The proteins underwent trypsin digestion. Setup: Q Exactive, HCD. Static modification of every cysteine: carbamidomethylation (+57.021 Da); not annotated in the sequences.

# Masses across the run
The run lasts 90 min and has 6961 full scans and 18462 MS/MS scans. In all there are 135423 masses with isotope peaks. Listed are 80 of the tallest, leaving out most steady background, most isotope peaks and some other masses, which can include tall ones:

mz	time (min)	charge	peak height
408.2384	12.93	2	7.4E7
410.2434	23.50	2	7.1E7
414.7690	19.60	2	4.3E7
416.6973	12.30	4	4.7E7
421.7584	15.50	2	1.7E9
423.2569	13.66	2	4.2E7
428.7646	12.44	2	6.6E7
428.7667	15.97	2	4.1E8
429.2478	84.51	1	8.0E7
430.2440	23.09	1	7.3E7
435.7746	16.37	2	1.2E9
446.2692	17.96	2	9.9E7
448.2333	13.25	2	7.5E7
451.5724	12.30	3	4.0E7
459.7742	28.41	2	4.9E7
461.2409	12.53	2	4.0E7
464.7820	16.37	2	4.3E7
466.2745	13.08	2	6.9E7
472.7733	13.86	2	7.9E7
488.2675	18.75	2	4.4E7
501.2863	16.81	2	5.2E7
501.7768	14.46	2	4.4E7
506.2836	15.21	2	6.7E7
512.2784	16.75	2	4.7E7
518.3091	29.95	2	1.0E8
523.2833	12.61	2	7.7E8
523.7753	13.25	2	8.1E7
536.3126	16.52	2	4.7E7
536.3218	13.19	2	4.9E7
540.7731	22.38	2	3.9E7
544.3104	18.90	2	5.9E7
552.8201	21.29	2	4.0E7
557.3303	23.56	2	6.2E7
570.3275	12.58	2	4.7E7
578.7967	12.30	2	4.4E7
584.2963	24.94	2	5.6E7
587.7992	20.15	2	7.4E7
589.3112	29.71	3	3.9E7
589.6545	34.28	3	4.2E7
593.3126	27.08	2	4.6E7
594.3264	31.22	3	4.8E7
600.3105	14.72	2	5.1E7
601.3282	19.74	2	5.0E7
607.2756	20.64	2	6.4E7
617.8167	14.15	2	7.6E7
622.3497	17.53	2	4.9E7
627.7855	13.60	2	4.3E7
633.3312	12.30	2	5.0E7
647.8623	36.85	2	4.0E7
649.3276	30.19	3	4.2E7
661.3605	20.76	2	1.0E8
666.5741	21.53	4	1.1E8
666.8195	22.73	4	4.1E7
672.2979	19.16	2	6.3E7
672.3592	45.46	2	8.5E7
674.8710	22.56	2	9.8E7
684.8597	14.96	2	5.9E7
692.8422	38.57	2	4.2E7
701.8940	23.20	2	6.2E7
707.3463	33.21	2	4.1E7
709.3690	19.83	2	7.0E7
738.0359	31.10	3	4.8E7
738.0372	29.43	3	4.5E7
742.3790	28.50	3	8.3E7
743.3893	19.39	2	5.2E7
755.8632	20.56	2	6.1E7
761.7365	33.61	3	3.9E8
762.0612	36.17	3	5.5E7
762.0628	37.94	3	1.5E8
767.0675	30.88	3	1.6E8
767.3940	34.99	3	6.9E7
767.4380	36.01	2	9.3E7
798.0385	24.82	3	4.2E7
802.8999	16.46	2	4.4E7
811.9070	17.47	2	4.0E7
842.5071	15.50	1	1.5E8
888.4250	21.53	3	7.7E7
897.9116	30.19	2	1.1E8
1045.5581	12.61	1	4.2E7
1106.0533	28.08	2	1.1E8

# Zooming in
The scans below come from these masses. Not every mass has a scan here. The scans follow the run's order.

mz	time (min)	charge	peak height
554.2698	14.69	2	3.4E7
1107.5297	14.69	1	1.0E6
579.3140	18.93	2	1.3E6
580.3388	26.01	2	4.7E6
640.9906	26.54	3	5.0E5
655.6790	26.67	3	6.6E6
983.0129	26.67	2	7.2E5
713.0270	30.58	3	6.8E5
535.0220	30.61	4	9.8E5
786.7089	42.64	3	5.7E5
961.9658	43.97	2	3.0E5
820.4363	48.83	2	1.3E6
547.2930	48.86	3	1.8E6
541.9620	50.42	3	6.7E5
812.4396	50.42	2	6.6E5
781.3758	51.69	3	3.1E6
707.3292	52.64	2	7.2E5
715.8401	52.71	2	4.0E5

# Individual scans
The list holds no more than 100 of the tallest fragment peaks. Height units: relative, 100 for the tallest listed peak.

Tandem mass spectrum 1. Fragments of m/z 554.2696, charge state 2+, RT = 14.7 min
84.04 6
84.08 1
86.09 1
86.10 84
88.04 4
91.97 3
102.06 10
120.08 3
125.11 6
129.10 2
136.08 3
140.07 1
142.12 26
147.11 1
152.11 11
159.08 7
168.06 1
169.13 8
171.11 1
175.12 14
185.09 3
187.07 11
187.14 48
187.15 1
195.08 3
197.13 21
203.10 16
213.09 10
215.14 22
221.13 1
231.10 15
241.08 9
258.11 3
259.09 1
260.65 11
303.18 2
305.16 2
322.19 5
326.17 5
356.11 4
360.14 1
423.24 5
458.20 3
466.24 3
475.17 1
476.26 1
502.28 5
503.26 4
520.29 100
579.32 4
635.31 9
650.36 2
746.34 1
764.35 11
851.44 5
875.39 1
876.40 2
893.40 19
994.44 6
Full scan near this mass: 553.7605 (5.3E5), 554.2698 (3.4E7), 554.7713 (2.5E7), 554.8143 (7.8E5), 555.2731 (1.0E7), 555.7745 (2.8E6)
Putative peptide: LTEEDPTFR (firm, 99%)
Ions assigned:
520.29,y4
86.10,imm. L/I
187.14,a2
215.14,b2
197.13,b2-H2O
893.40,y7
203.10,internal TE-CO
231.10,internal TE
175.12,y1
764.35,y6
260.65,y4++
213.09,internal DP
102.06,imm. E
241.08,internal EE-H2O
635.31,y5
994.44,y8
84.04,imm. E-H2O
423.24,y3
326.17,b3-H2O
502.28,y4-H2O
322.19,y2
503.26,y4-NH3
88.04,imm. D
185.09,internal DP-CO
120.08,imm. F
305.16,y2-NH3
475.17,internal TEED
259.09,internal EE
360.14,internal TEE
875.39,y7-H2O
746.34,y6-H2O

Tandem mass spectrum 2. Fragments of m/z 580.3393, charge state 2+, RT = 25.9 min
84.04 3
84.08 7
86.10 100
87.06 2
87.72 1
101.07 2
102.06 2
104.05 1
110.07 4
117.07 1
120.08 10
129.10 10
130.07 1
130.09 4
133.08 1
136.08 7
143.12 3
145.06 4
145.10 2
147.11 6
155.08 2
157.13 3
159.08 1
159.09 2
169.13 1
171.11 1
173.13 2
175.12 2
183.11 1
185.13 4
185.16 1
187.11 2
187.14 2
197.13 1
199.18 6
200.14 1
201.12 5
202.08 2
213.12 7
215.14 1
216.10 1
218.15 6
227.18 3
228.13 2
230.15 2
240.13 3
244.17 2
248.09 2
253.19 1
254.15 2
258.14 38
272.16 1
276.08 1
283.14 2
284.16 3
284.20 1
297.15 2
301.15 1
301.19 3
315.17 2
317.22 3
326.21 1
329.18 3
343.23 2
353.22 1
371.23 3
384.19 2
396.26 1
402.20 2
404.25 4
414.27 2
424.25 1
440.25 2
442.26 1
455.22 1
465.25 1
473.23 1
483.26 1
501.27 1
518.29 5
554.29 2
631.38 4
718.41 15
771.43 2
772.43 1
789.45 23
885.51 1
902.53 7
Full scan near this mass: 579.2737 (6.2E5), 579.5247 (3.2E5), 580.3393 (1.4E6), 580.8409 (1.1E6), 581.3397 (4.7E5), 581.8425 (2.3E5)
Putative peptide: SGLLASLNSVAK (firm, 99%)
Ions assigned:
86.10,imm. L/I
258.14,b3
789.45,y8
718.41,y7
129.10,y1-H2O
84.08,imm. K-NH3
902.53,y9
199.18,internal LL-CO
218.15,y2
147.11,y1
518.29,y5
201.12,y2-NH3
130.09,y1-NH3
404.25,y4
631.38,y6
185.13,internal LA
145.06,b2
157.13,internal LA-CO
317.22,y3
143.12,internal GL-CO
240.13,b3-H2O
227.18,internal LL
371.23,b4
230.15,a3
343.23,a4
315.17,internal SLN
87.06,imm. N
228.13,internal LN
414.27,a5
402.20,internal SLNS
202.08,internal NS
297.15,internal SLN-H2O
771.43,y8-H2O
187.11,internal SV
283.14,internal NSV-H2O
254.15,internal LAS-H2O
171.11,internal GL
159.08,internal AS
272.16,internal LAS
117.07,a2
501.27,y5-NH3
200.14,y2-H2O
301.15,internal NSV
885.51,y9-NH3
442.26,b5
353.22,b4-H2O
424.25,b5-H2O
284.20,internal GLL

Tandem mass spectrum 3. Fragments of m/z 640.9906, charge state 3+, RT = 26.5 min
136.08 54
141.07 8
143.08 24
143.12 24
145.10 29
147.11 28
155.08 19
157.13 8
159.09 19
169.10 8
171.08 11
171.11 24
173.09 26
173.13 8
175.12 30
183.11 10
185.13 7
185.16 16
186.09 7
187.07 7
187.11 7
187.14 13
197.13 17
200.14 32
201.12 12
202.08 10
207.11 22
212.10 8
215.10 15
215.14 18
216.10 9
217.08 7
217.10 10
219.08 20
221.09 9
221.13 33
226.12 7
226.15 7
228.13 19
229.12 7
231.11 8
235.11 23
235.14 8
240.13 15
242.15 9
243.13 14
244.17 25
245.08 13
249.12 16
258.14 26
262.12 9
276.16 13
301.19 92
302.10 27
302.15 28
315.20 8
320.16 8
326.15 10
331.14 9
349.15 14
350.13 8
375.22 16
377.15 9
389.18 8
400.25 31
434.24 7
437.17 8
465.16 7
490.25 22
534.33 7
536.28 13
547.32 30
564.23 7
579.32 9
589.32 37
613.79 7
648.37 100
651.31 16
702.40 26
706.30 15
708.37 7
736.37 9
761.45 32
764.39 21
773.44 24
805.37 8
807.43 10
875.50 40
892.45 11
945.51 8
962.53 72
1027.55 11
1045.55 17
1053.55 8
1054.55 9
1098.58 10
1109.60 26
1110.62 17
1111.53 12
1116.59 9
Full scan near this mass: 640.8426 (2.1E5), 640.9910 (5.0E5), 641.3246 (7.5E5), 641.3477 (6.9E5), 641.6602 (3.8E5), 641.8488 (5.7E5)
Putative peptide: AAVDEGYVAGGGTALVDVEK (firm, 99%)
Ions assigned:
136.08,imm. Y
589.32,y5
147.11,y1
258.14,y2-H2O
702.40,y6
773.44,y7
143.08,b2
490.25,y4
1045.55,y11
375.22,y3
706.30,b7
276.16,y2
1027.55,y11-H2O
1098.58,y12-H2O
242.15,b3
1116.59,y12
805.37,b8

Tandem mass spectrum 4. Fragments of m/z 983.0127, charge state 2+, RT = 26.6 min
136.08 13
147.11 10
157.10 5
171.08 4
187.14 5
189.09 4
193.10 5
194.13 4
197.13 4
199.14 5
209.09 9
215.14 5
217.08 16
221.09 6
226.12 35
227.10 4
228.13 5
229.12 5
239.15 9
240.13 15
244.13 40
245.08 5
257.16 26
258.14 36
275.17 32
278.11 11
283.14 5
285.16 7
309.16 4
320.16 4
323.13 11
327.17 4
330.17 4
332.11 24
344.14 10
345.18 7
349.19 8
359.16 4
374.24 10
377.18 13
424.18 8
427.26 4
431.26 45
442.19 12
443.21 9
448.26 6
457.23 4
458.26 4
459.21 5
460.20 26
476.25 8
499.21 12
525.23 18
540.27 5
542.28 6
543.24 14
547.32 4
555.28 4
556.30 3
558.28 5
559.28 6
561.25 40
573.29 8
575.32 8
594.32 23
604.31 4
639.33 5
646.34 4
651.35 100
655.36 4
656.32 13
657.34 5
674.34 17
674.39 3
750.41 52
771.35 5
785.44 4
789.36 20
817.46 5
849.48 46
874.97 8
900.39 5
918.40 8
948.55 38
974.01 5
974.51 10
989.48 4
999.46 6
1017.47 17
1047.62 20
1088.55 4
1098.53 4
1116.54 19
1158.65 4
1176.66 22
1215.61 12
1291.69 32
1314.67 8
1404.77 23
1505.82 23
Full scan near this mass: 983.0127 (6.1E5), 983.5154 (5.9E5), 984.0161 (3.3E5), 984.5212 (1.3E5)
Putative peptide: TDDKTLDEVVVVGYGVQK (firm, 99%)
Ions assigned:
651.35,y6
750.41,y7
849.48,y8
431.26,y4
561.25,b5
244.13,internal DK
948.55,y9
258.14,y2-NH3
1291.69,y12
275.17,y2
460.20,b4
257.16,y2-H2O
332.11,b3
1505.82,y14
1404.77,y13
594.32,y5
1176.66,y11
789.36,b7
1047.62,y10
1116.54,b10
674.34,b6
1017.47,b9
217.08,b2
543.24,b5-H2O
136.08,imm. Y
656.32,b6-H2O
377.18,internal VGYG
1215.61,b11
442.19,b4-H2O
278.11,internal GYG
344.14,internal DEV
147.11,y1
374.24,y3
974.51,precursor-H2O++ 13C
443.21,internal DEVV
874.97,y16++
918.40,b8
1314.67,b12
285.16,internal GVQ
345.18,internal DKT
999.46,b9-H2O
221.09,internal GY
817.46,y15++
245.08,internal DE
157.10,internal VG
187.14,internal TL-CO
974.01,precursor-H2O++
199.14,internal VV
193.10,internal GY-CO
228.13,internal VQ
229.12,internal LD
771.35,b7-H2O
900.39,b8-H2O
459.21,internal TLDE
215.14,internal TL
1098.53,b10-H2O
327.17,internal DKT-H2O
320.16,internal VGY
330.17,internal TLD
189.09,a2
1158.65,y11-H2O
359.16,internal DDK
457.23,internal LDEV
646.34,a6
989.48,a9
197.13,internal TL-H2O
458.26,internal DKTL
1088.55,a10
427.26,internal EVVV

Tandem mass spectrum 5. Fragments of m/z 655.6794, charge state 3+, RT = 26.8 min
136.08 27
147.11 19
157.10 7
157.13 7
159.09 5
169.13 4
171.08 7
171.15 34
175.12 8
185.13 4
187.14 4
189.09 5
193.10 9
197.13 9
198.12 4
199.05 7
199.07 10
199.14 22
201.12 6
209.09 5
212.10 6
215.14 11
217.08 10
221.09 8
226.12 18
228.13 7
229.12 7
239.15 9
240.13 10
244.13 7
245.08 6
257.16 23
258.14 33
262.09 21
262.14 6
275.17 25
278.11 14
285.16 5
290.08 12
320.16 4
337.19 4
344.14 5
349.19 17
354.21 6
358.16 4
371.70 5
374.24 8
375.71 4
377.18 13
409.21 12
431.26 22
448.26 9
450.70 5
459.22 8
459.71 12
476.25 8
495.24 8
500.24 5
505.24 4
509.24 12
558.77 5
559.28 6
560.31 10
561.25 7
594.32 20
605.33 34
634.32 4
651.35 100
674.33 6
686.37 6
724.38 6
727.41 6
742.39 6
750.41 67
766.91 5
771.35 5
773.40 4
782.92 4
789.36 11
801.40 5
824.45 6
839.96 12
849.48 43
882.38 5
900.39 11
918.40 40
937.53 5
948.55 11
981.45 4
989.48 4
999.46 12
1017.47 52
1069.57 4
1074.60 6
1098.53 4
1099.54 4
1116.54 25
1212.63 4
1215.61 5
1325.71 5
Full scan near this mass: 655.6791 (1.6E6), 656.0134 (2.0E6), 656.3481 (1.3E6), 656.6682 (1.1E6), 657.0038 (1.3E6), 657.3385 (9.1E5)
Same neutral mass as scan 4, at another charge and at about the same time. Shared peaks include scan 4's y2, y3, y4, y5, y6, y7, y8 and y9.
Putative peptide: TDDKTLDEVVVVGYGVQK (firm, 99%)
Ions assigned:
651.35,y6
750.41,y7
1017.47,b9
849.48,y8
918.40,b8
171.15,internal VV-CO
258.14,y2-NH3
136.08,imm. Y
275.17,y2
1116.54,b10
257.16,y2-H2O
431.26,y4
199.14,internal VV
594.32,y5
147.11,y1
278.11,internal GYG
377.18,internal VGYG
509.24,b9++
459.71,b8++
999.46,b9-H2O
789.36,b7
948.55,y9
215.14,internal TL
900.39,b8-H2O
217.08,b2
199.07,b2-H2O
197.13,internal TL-H2O
193.10,internal GY-CO
374.24,y3
221.09,internal GY
228.13,internal VQ
229.12,internal LD
244.13,internal DK
157.10,internal VG
561.25,b5
201.12,internal LD-CO
559.28,b10++ 13C
245.08,internal DE
674.33,b6
558.77,b10++
771.35,b7-H2O
500.24,b9-H2O++
450.70,b8-H2O++
285.16,internal GVQ
344.14,internal DEV
189.09,a2
1215.61,b11
187.14,internal TL-CO
1099.54,b10-H2O 13C
358.16,internal LDE
1098.53,b10-H2O
634.32,y6-NH3
320.16,internal VGY
375.71,y7++
989.48,a9

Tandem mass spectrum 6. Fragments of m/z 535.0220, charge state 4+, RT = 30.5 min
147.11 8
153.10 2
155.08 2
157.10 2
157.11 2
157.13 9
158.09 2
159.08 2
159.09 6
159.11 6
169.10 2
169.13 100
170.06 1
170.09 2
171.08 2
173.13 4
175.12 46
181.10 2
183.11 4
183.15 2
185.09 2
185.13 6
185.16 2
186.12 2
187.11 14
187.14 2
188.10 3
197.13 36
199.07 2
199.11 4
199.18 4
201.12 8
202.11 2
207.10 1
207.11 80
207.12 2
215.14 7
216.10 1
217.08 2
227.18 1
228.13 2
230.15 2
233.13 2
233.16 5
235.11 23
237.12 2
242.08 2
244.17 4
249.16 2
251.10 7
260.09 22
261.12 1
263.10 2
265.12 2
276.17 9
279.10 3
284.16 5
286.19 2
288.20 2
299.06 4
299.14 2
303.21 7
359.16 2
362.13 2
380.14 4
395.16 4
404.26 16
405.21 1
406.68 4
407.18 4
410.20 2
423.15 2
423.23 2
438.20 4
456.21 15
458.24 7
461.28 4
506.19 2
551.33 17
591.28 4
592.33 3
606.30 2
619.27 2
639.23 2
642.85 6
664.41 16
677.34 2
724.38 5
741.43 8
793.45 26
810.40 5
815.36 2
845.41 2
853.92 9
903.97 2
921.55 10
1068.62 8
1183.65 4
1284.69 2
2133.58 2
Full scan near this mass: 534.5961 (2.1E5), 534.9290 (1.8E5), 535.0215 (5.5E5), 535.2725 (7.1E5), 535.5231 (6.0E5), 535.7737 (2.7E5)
Putative peptide: AYPVSGDYTDFKELFTKR (firm, 99%)
Ions assigned:
169.13,internal PV-CO
207.11,a2
175.12,y1
197.13,internal PV
793.45,y6
235.11,b2
260.09,internal SGD
551.33,y4
404.26,y3
664.41,y5
456.21,internal PVSGD
187.11,internal VS
921.55,y7
853.92,y14++
276.17,y4++
1068.62,y8
303.21,y2
251.10,internal DY-CO
159.11,internal VS-CO
642.85,y10++
724.38,y11++
284.16,internal PVS
810.40,y13++
1183.65,y9
461.28,y7++
380.14,internal DYT
592.33,y9++
279.10,internal DY
217.08,internal TD
199.07,internal TD-H2O
237.12,internal YT-CO
362.13,internal DYT-H2O
423.15,internal SGDY
157.11,y1-H2O
359.16,internal VSGD
169.10,internal VS-H2O
233.13,internal YP-CO
1284.69,y10
158.09,y1-NH3
619.27,internal PVSGDY
286.19,y2-NH3
265.12,internal YT
230.15,internal TK
845.41,y14-NH3++
263.10,internal DF
242.08,internal SGD-H2O
261.12,internal YP
405.21,internal FKE

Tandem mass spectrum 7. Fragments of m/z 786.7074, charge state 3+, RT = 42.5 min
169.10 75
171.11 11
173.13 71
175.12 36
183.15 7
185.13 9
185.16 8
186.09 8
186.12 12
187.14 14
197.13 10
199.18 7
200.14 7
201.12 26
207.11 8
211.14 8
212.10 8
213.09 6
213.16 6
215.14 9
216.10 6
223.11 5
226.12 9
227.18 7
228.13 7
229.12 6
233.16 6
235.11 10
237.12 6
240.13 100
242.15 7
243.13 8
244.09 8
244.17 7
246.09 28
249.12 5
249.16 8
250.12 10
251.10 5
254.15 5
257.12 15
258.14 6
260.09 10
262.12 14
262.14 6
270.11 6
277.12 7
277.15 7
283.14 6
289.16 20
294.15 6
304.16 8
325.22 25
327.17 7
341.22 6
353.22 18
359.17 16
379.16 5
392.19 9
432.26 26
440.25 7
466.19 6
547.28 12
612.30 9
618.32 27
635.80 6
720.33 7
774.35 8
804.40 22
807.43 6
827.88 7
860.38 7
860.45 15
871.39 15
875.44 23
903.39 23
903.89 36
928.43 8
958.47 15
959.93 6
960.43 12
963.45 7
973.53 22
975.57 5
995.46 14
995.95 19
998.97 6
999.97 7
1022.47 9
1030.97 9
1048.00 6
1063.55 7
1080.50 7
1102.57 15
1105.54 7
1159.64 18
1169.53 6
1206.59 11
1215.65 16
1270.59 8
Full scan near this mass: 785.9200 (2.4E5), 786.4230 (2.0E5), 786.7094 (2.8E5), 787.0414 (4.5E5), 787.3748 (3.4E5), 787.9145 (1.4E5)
Putative peptide: TVPAAISGDFETFM[Oxidation]AWADKER (firm, 99%)
Ions assigned:
240.13,internal PAA
173.13,a2
903.89,y15++ 13C
175.12,y1
618.32,y5
432.26,y3
201.12,b2
875.44,y7
903.39,y15++
804.40,y6
995.95,y17++ 13C
353.22,internal PAAI
871.39,y15-CH4SO++
958.47,y8-CH4SO
995.46,y17++
547.28,y4
960.43,y16++ 13C
1206.59,y10-CH4SO
260.09,internal SGD
1022.47,y8
1030.97,y18++
1270.59,y10
304.16,y2
963.45,y17-CH4SO++
440.25,b5
1105.54,y9-CH4SO
258.14,internal ISG
635.80,y10++
959.93,y16++
998.97,y18-CH4SO++
1169.53,y9

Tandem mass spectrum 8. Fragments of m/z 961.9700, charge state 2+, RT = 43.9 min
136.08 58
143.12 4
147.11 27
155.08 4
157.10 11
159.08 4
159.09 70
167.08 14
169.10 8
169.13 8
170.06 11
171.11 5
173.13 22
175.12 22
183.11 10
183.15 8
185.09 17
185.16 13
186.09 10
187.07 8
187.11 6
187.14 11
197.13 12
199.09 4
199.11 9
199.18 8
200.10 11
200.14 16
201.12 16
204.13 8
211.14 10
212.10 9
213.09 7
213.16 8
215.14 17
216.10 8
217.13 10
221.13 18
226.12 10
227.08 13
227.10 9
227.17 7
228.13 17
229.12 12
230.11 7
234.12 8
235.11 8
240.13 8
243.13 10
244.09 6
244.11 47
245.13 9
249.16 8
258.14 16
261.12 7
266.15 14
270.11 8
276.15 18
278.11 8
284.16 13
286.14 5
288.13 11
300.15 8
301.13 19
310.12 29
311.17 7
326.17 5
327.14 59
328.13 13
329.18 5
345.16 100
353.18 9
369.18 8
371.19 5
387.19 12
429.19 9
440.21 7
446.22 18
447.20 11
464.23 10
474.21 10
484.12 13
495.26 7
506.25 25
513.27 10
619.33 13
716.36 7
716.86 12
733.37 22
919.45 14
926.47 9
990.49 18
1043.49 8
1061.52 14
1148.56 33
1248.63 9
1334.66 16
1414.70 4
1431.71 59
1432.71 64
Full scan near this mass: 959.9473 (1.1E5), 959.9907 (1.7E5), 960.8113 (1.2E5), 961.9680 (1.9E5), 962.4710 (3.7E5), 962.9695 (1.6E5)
Putative peptide: WGTFPSVSAAWNITEEK (firm, 99%)
Ions assigned:
345.16,b3
159.09,imm. W
1432.71,y13 13C
327.14,b3-H2O
1431.71,y13
244.11,b2
1148.56,y10
147.11,y1
506.25,y4
733.37,y6
990.49,y8
276.15,y2
1334.66,y12
258.14,y2-H2O
266.15,internal PSV-H2O
919.45,y7
1061.52,y9
619.33,y5
284.16,internal PSV
387.19,y3-H2O
716.86,y13++ 13C
513.27,internal PSVSAA
474.21,b4-H2O
212.10,internal SAA-H2O
716.36,y13++
311.17,internal NIT-H2O
230.11,internal SAA
329.18,internal NIT
371.19,internal PSVS

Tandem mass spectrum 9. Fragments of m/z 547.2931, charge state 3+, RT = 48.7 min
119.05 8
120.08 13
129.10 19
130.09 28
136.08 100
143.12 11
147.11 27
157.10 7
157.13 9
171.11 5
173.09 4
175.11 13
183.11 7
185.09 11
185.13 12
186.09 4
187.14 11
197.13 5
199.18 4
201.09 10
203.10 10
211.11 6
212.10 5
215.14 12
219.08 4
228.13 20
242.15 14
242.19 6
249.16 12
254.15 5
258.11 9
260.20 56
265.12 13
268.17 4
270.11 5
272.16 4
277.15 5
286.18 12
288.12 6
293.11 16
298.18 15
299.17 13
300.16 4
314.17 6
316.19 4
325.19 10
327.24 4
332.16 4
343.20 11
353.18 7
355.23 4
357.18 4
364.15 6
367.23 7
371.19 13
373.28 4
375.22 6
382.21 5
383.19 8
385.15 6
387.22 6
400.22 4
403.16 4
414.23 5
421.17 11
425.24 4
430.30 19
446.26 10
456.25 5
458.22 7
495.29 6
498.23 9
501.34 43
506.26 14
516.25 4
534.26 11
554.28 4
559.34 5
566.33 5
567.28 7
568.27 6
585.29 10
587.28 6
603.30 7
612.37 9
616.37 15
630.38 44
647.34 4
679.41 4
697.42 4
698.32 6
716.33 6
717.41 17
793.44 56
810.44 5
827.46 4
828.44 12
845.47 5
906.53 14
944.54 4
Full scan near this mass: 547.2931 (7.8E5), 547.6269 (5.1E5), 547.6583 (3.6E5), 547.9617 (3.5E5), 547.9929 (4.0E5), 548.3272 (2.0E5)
Putative peptide: TTLAESM[Oxidation]LFEAGIIK (firm, 99%)
Ions assigned:
260.20,y2
630.38,y6
501.34,y5
130.09,y1-NH3
147.11,y1
129.10,y1-H2O
430.30,y4
298.18,b3-H2O
242.15,internal AGI
120.08,imm. F
175.11,a2
371.19,internal EAGI
286.18,internal TLA
185.09,b2-H2O
187.14,y3++
585.29,b6-H2O
203.10,b2
612.37,y6-H2O
258.11,internal EAG
603.30,b6
288.12,internal AES
314.17,internal LAE
242.19,y2-H2O
387.22,b4
270.11,internal AES-H2O
268.17,internal TLA-H2O
373.28,y3
316.19,b3
355.23,internal AGII
Apparently also in the isolation window: LNALTLAVQTGLADIK (3+, m/z 547.66): b2 228.13, b3 299.17, y3 375.22, y4 446.26, y5 559.34, y6 616.37, b7 697.42, y7 717.41, y8 845.47, y9 944.54

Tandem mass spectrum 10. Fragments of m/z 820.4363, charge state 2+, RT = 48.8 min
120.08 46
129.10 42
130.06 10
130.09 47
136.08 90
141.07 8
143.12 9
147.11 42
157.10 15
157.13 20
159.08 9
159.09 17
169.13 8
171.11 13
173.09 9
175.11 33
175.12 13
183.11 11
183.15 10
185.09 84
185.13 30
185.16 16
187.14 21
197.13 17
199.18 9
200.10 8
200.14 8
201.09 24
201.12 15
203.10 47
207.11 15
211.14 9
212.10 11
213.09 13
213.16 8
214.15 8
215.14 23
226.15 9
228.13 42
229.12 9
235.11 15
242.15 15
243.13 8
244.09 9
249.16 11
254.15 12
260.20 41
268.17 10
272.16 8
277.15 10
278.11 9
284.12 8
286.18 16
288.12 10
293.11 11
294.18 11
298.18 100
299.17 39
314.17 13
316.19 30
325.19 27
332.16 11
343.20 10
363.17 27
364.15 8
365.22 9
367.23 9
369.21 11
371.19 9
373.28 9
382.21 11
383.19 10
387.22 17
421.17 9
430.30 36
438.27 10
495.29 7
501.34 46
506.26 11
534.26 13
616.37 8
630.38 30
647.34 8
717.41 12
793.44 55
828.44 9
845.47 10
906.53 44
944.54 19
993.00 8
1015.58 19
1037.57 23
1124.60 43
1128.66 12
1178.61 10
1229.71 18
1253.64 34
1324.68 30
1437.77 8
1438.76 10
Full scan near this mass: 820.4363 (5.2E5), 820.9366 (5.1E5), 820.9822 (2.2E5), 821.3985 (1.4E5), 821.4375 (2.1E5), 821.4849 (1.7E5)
The same neutral mass as scan 9, in a different charge state and at about the same time. Recurring here: that scan's b3, b4, y1, y2, y3, y4, y5 and y6.
Putative peptide: TTLAESM[Oxidation]LFEAGIIK (firm, 99%)
Ions assigned:
298.18,b3-H2O
185.09,b2-H2O
203.10,b2
130.09,y1-NH3
120.08,imm. F
501.34,y5
1124.60,y10
147.11,y1
129.10,y1-H2O
260.20,y2
430.30,y4
1253.64,y11
175.11,a2
630.38,y6
316.19,b3
1324.68,y12
1037.57,y9
387.22,b4
286.18,internal TLA
242.15,internal AGI
314.17,internal LAE
369.21,b4-H2O
288.12,internal AES
268.17,internal TLA-H2O
1438.76,y13 13C
373.28,y3
371.19,internal EAGI
1437.77,y13
Apparently also in the isolation window: LNALTLAVQTGLADIK (2+, m/z 820.98): b2 228.13, b3 299.17, y6 616.37, y7 717.41, y8 845.47, y9 944.54, y10 1015.58, y11 1128.66, y12 1229.71

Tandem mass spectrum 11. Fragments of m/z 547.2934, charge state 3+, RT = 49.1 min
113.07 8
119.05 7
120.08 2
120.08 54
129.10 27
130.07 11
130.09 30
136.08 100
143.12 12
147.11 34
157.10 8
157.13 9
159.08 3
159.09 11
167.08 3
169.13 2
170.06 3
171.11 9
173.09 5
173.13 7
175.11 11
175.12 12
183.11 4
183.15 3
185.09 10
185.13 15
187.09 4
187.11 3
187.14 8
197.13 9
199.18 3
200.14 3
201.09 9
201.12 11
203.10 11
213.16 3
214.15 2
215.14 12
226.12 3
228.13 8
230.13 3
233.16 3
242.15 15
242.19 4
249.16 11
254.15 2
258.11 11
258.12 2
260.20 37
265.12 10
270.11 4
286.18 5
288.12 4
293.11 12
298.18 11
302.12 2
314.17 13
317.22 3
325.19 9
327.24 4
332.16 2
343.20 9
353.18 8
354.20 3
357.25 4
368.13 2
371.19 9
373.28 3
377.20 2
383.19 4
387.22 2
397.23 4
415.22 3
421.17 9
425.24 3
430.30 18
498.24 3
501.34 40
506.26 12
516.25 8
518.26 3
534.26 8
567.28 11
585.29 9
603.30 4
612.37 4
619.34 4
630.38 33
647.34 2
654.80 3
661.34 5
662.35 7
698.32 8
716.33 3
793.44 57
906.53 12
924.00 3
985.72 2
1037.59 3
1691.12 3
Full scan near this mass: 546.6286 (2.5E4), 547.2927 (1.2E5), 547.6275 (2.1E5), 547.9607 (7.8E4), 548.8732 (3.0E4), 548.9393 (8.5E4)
The same neutral mass as scan 10, in a different charge state and at about the same time. Shared peaks include scan 10's b2, b4, y1, y2, y3, y4, y5 and y6.
Putative peptide: TTLAESM[Oxidation]LFEAGIIK (firm, 99%)
Ions assigned:
120.08,imm. F
501.34,y5
260.20,y2
147.11,y1
630.38,y6
130.09,y1-NH3
129.10,y1-H2O
430.30,y4
242.15,internal AGI
314.17,internal LAE
258.11,internal EAG
203.10,b2
298.18,b3-H2O
175.11,a2
185.09,b2-H2O
371.19,internal EAGI
585.29,b6-H2O
187.14,y3++
286.18,internal TLA
288.12,internal AES
612.37,y6-H2O
270.11,internal AES-H2O
603.30,b6
242.19,y2-H2O
373.28,y3
415.22,internal TLAE
387.22,b4

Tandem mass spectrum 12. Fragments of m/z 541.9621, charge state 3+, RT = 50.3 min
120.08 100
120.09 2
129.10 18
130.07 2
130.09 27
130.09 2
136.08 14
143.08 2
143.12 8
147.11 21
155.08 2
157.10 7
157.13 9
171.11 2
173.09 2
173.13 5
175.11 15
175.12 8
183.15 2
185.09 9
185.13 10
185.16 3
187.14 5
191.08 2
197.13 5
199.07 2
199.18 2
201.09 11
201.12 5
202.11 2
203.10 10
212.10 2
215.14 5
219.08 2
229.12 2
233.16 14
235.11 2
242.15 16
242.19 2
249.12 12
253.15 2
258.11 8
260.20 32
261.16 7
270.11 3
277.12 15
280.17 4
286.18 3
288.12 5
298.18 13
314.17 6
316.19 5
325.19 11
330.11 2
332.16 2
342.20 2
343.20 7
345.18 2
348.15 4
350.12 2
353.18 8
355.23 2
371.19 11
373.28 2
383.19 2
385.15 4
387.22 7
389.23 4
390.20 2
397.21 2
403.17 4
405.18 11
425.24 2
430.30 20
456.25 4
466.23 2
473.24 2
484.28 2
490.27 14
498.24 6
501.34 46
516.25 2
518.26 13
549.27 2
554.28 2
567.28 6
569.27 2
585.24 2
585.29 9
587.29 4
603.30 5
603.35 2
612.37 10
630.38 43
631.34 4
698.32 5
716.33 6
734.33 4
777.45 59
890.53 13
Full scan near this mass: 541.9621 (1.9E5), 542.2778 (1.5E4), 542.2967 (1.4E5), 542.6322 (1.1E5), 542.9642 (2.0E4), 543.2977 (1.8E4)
Compared with scan 9, this peptide measures about 15.99 Da lighter. Recurring here: scan 9's b6, y1, y2, y3, y3++, y4, y5 and y6.
Putative peptide: TTLAESMLFEAGIIK (firm, 99%)
Ions assigned:
120.08,imm. F
777.45,y7
501.34,y5
630.38,y6
260.20,y2
130.09,y1-NH3
147.11,y1
430.30,y4
129.10,y1-H2O
242.15,internal AGI
175.11,a2
277.12,internal FE
233.16,internal LF-CO
890.53,y8
298.18,b3-H2O
249.12,internal FE-CO
371.19,internal EAGI
201.09,internal AE
405.18,internal FEAG
612.37,y6-H2O
203.10,b2
185.13,internal LA
585.29,b6-H2O
185.09,b2-H2O
157.13,internal LA-CO
143.12,internal GI-CO
258.11,internal EAG
261.16,internal LF
387.22,b4
314.17,internal LAE
716.33,b7-H2O
288.12,internal AES
215.14,internal TL
603.30,b6
316.19,b3
197.13,internal TL-H2O
187.14,y3++
389.23,y7++
348.15,internal FEA
734.33,b7
286.18,internal TLA
270.11,internal AES-H2O
242.19,y2-H2O
219.08,internal SM
173.09,internal AE-CO
390.20,internal LFE
373.28,y3
191.08,internal SM-CO
171.11,internal GI
332.16,internal SML
355.23,internal AGII

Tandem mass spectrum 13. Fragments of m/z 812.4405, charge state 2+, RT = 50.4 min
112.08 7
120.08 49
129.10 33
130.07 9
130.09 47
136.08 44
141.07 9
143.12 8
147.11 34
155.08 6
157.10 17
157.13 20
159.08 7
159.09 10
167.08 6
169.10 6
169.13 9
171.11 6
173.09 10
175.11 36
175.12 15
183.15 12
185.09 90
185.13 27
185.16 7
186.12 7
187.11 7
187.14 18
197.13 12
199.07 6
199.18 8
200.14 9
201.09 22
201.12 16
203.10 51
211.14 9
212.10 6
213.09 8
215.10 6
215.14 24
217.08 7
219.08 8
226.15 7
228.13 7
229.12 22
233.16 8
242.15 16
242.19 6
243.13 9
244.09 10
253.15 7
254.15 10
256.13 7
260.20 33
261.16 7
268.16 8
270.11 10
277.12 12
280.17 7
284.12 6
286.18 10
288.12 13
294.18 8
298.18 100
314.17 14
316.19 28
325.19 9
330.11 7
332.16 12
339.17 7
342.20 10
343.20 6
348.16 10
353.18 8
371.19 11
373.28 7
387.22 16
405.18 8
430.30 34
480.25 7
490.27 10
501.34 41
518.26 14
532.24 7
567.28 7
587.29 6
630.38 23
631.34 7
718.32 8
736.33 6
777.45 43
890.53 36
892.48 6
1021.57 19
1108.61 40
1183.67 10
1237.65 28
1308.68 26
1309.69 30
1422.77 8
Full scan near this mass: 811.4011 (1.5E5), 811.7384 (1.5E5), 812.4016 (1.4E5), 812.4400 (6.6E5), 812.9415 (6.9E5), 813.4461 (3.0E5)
Same neutral mass as scan 12, in a different charge state and at about the same time. Recurring here: scan 12's y1, y2, y3, y4, y5, y6, y7 and y8.
Putative peptide: TTLAESMLFEAGIIK (firm, 99%)
Ions assigned:
298.18,b3-H2O
185.09,b2-H2O
203.10,b2
120.08,imm. F
130.09,y1-NH3
777.45,y7
501.34,y5
1108.61,y10
890.53,y8
175.11,a2
430.30,y4
147.11,y1
260.20,y2
129.10,y1-H2O
1309.69,y12 13C
316.19,b3
1237.65,y11
185.13,internal LA
1308.68,y12
215.14,internal TL
630.38,y6
201.09,internal AE
157.13,internal LA-CO
1021.57,y9
187.14,internal TL-CO
242.15,internal AGI
387.22,b4
314.17,internal LAE
288.12,internal AES
332.16,internal SML
277.12,internal FE
197.13,internal TL-H2O
371.19,internal EAGI
348.16,internal FEA
286.18,internal TLA
270.11,internal AES-H2O
173.09,internal AE-CO
233.16,internal LF-CO
268.16,internal TLA-H2O
219.08,internal SM
405.18,internal FEAG
143.12,internal GI-CO
217.08,internal ES
373.28,y3
261.16,internal LF
242.19,y2-H2O
199.07,internal ES-H2O
171.11,internal GI

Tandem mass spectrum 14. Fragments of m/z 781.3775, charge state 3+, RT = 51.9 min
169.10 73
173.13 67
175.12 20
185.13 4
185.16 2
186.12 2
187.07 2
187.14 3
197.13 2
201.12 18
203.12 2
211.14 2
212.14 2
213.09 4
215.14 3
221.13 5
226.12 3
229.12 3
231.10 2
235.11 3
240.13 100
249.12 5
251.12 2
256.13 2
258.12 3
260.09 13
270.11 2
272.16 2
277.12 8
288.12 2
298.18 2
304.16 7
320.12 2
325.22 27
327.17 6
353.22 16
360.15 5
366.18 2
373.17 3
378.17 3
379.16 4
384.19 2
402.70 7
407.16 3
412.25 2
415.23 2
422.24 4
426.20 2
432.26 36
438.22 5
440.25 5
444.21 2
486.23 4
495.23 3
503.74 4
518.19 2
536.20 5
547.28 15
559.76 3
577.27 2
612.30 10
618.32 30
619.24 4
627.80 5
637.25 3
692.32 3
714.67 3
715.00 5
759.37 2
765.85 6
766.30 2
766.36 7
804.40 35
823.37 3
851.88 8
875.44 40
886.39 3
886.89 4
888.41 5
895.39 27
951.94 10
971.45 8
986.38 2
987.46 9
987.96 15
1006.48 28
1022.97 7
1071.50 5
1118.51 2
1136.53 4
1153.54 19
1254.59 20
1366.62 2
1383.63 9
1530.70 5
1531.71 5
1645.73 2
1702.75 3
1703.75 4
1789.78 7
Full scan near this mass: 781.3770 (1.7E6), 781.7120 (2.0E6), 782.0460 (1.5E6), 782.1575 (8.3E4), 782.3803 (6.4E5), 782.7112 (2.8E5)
Against scan 7, the neutral mass is about 15.99 Da lighter. Recurring here: that scan's b5, y1, y2, y3, y4, y5, y6 and y7. Shifted by that mass, divided by the ion's charge: that scan's y8 to 1006.48, y9 to 1153.54, y10 to 1254.59, y10++ to 627.80, y15++ to 895.39.
Putative peptide: TVPAAISGDFETFMAWADKER (firm, 99%)
Ions assigned:
240.13,internal PAA
169.10,internal PA
173.13,a2
875.44,y7
432.26,y3
804.40,y6
618.32,y5
1006.48,y8
895.39,y15++
175.12,y1
1254.59,y10
1153.54,y9
201.12,b2
353.22,internal PAAI
547.28,y4
987.96,y17++ 13C
260.09,internal SGD
951.94,y16++
1383.63,y11
987.46,y17++
851.88,y14++
277.12,internal FE
1789.78,y15
402.70,y6++
766.36,y12++ 13C
1022.97,y18++
304.16,y2
765.85,y12++
440.25,b5
1071.50,y19++
1531.71,y12 13C
249.12,internal TF
627.80,y10++
1530.70,y12
360.15,internal FET-H2O
438.22,y7++
715.00,y19+++ 13C
221.13,internal TF-CO
886.89,y15-H2O++ 13C
185.13,internal AI
422.24,b5-H2O
503.74,y8++
1703.75,y14 13C
1136.53,y9-NH3
213.09,internal ET-H2O
886.39,y15-H2O++
1702.75,y14
373.17,internal DKE
378.17,internal FET
258.12,internal AW
823.37,y13++
692.32,y11++
407.16,internal SGDF
495.23,y8-NH3++
714.67,y19+++
187.07,internal AD
412.25,a5
272.16,internal AIS
197.13,internal VP
1645.73,y13
577.27,y9++
444.21,internal ADKE
320.12,internal GDF
298.18,b3
231.10,internal ET
415.23,y3-NH3

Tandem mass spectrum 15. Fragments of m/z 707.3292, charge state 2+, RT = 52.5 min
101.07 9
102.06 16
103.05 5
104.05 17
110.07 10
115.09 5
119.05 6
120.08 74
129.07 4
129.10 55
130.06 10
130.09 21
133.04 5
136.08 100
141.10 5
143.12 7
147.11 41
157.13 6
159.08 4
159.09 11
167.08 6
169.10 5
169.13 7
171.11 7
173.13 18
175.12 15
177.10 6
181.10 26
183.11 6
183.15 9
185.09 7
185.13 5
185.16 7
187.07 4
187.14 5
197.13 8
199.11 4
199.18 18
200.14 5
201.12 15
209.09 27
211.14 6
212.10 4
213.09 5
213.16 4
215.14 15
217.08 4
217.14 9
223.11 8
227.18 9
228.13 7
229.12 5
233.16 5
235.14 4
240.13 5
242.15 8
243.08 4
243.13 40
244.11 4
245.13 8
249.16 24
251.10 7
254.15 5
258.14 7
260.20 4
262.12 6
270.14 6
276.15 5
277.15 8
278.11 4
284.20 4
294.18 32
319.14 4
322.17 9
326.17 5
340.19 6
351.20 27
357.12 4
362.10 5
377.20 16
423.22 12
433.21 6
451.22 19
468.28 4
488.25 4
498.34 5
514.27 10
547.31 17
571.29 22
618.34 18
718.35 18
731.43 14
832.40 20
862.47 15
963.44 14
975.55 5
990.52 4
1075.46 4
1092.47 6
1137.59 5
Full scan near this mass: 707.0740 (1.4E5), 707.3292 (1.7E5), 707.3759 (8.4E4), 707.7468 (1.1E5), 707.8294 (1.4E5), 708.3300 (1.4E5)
Putative peptide: [Gln->pyro-Glu]-QPIEMNFGYGFK (firm, 99%)
Ions assigned:
136.08,imm. Y
120.08,imm. F
129.10,y1-H2O
147.11,y1
243.13,internal IE
294.18,y2
209.09,b2
351.20,y3
181.10,a2
571.29,y5
130.09,y1-NH3
832.40,y7
451.22,b4
718.35,y6
104.05,imm. M
102.06,imm. E
215.14,internal IE-CO
963.44,y8
423.22,a4
514.27,y4
183.15,internal PI-CO
101.07,imm. Q
322.17,b3
277.15,y2-NH3
211.14,internal PI
433.21,b4-H2O
262.12,internal NF
340.19,internal PIE
1092.47,y9
1075.46,y9-NH3
278.11,internal GYG
319.14,internal NFG

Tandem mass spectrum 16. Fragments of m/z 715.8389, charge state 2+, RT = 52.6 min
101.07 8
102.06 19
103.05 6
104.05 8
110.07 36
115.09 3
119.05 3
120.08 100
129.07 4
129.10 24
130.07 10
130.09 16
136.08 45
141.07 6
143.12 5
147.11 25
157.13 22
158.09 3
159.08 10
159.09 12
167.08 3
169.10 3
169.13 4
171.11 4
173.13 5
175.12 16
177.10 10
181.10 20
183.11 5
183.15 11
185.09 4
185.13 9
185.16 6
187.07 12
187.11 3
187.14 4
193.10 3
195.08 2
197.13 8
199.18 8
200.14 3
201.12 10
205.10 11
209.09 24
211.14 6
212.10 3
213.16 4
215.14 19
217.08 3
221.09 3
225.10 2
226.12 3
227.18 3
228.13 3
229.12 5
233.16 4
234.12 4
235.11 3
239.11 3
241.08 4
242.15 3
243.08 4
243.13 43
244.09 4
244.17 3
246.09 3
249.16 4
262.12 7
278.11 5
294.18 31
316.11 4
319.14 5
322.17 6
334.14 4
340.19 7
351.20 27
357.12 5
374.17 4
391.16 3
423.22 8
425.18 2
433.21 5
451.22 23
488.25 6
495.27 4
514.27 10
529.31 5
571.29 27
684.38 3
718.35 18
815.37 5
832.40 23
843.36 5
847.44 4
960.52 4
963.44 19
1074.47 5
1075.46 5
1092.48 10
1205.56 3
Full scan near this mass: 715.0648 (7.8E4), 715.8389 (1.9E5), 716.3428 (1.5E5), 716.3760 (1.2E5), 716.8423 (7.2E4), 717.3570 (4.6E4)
Relative to scan 15, the neutral mass is about 17.02 Da heavier. Shared peaks include scan 15's y2, y3, y4, y5, y6, y7, y8 and y9. Moved by the same mass: that scan's b2 to 226.12.
Putative peptide: QPIEMNFGYGFK (good, 90%)
Ions assigned:
120.08,imm. F
136.08,imm. Y
243.13,internal IE
294.18,y2
351.20,y3
571.29,y5
147.11,y1
209.09,b2-NH3
129.10,y1-H2O
451.22,b4-NH3
832.40,y7
963.44,y8
102.06,imm. E
215.14,internal IE-CO
718.35,y6
130.09,y1-NH3
183.15,internal PI-CO
205.10,internal FG
514.27,y4
177.10,internal FG-CO
1092.48,y9
104.05,imm. M
101.07,a1
340.19,internal PIE
262.12,internal NF
322.17,b3-NH3
211.14,internal PI
815.37,y7-NH3
843.36,b7-NH3
1075.46,y9-NH3
319.14,internal NFG
1074.47,y9-H2O
278.11,internal GYG
234.12,internal NF-CO
374.17,internal IEM
221.09,internal GY
226.12,b2
246.09,internal MN
1205.56,y10
193.10,internal GY-CO
425.18,internal FGYG

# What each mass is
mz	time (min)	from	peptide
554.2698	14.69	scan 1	LTEEDPTFR
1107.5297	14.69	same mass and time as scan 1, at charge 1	LTEEDPTFR
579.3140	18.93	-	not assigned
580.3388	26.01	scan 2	SGLLASLNSVAK
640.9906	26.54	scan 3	AAVDEGYVAGGGTALVDVEK
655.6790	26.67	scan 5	TDDKTLDEVVVVGYGVQK
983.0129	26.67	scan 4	TDDKTLDEVVVVGYGVQK
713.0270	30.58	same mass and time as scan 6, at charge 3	AYPVSGDYTDFKELFTKR
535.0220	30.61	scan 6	AYPVSGDYTDFKELFTKR
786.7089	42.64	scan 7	TVPAAISGDFETFM[Oxidation]AWADKER
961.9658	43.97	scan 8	WGTFPSVSAAWNITEEK
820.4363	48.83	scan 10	TTLAESM[Oxidation]LFEAGIIK
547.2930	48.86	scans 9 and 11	TTLAESM[Oxidation]LFEAGIIK
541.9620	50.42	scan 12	TTLAESMLFEAGIIK
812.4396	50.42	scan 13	TTLAESMLFEAGIIK
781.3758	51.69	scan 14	TVPAAISGDFETFMAWADKER
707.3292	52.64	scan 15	[Gln->pyro-Glu]-QPIEMNFGYGFK
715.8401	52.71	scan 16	QPIEMNFGYGFK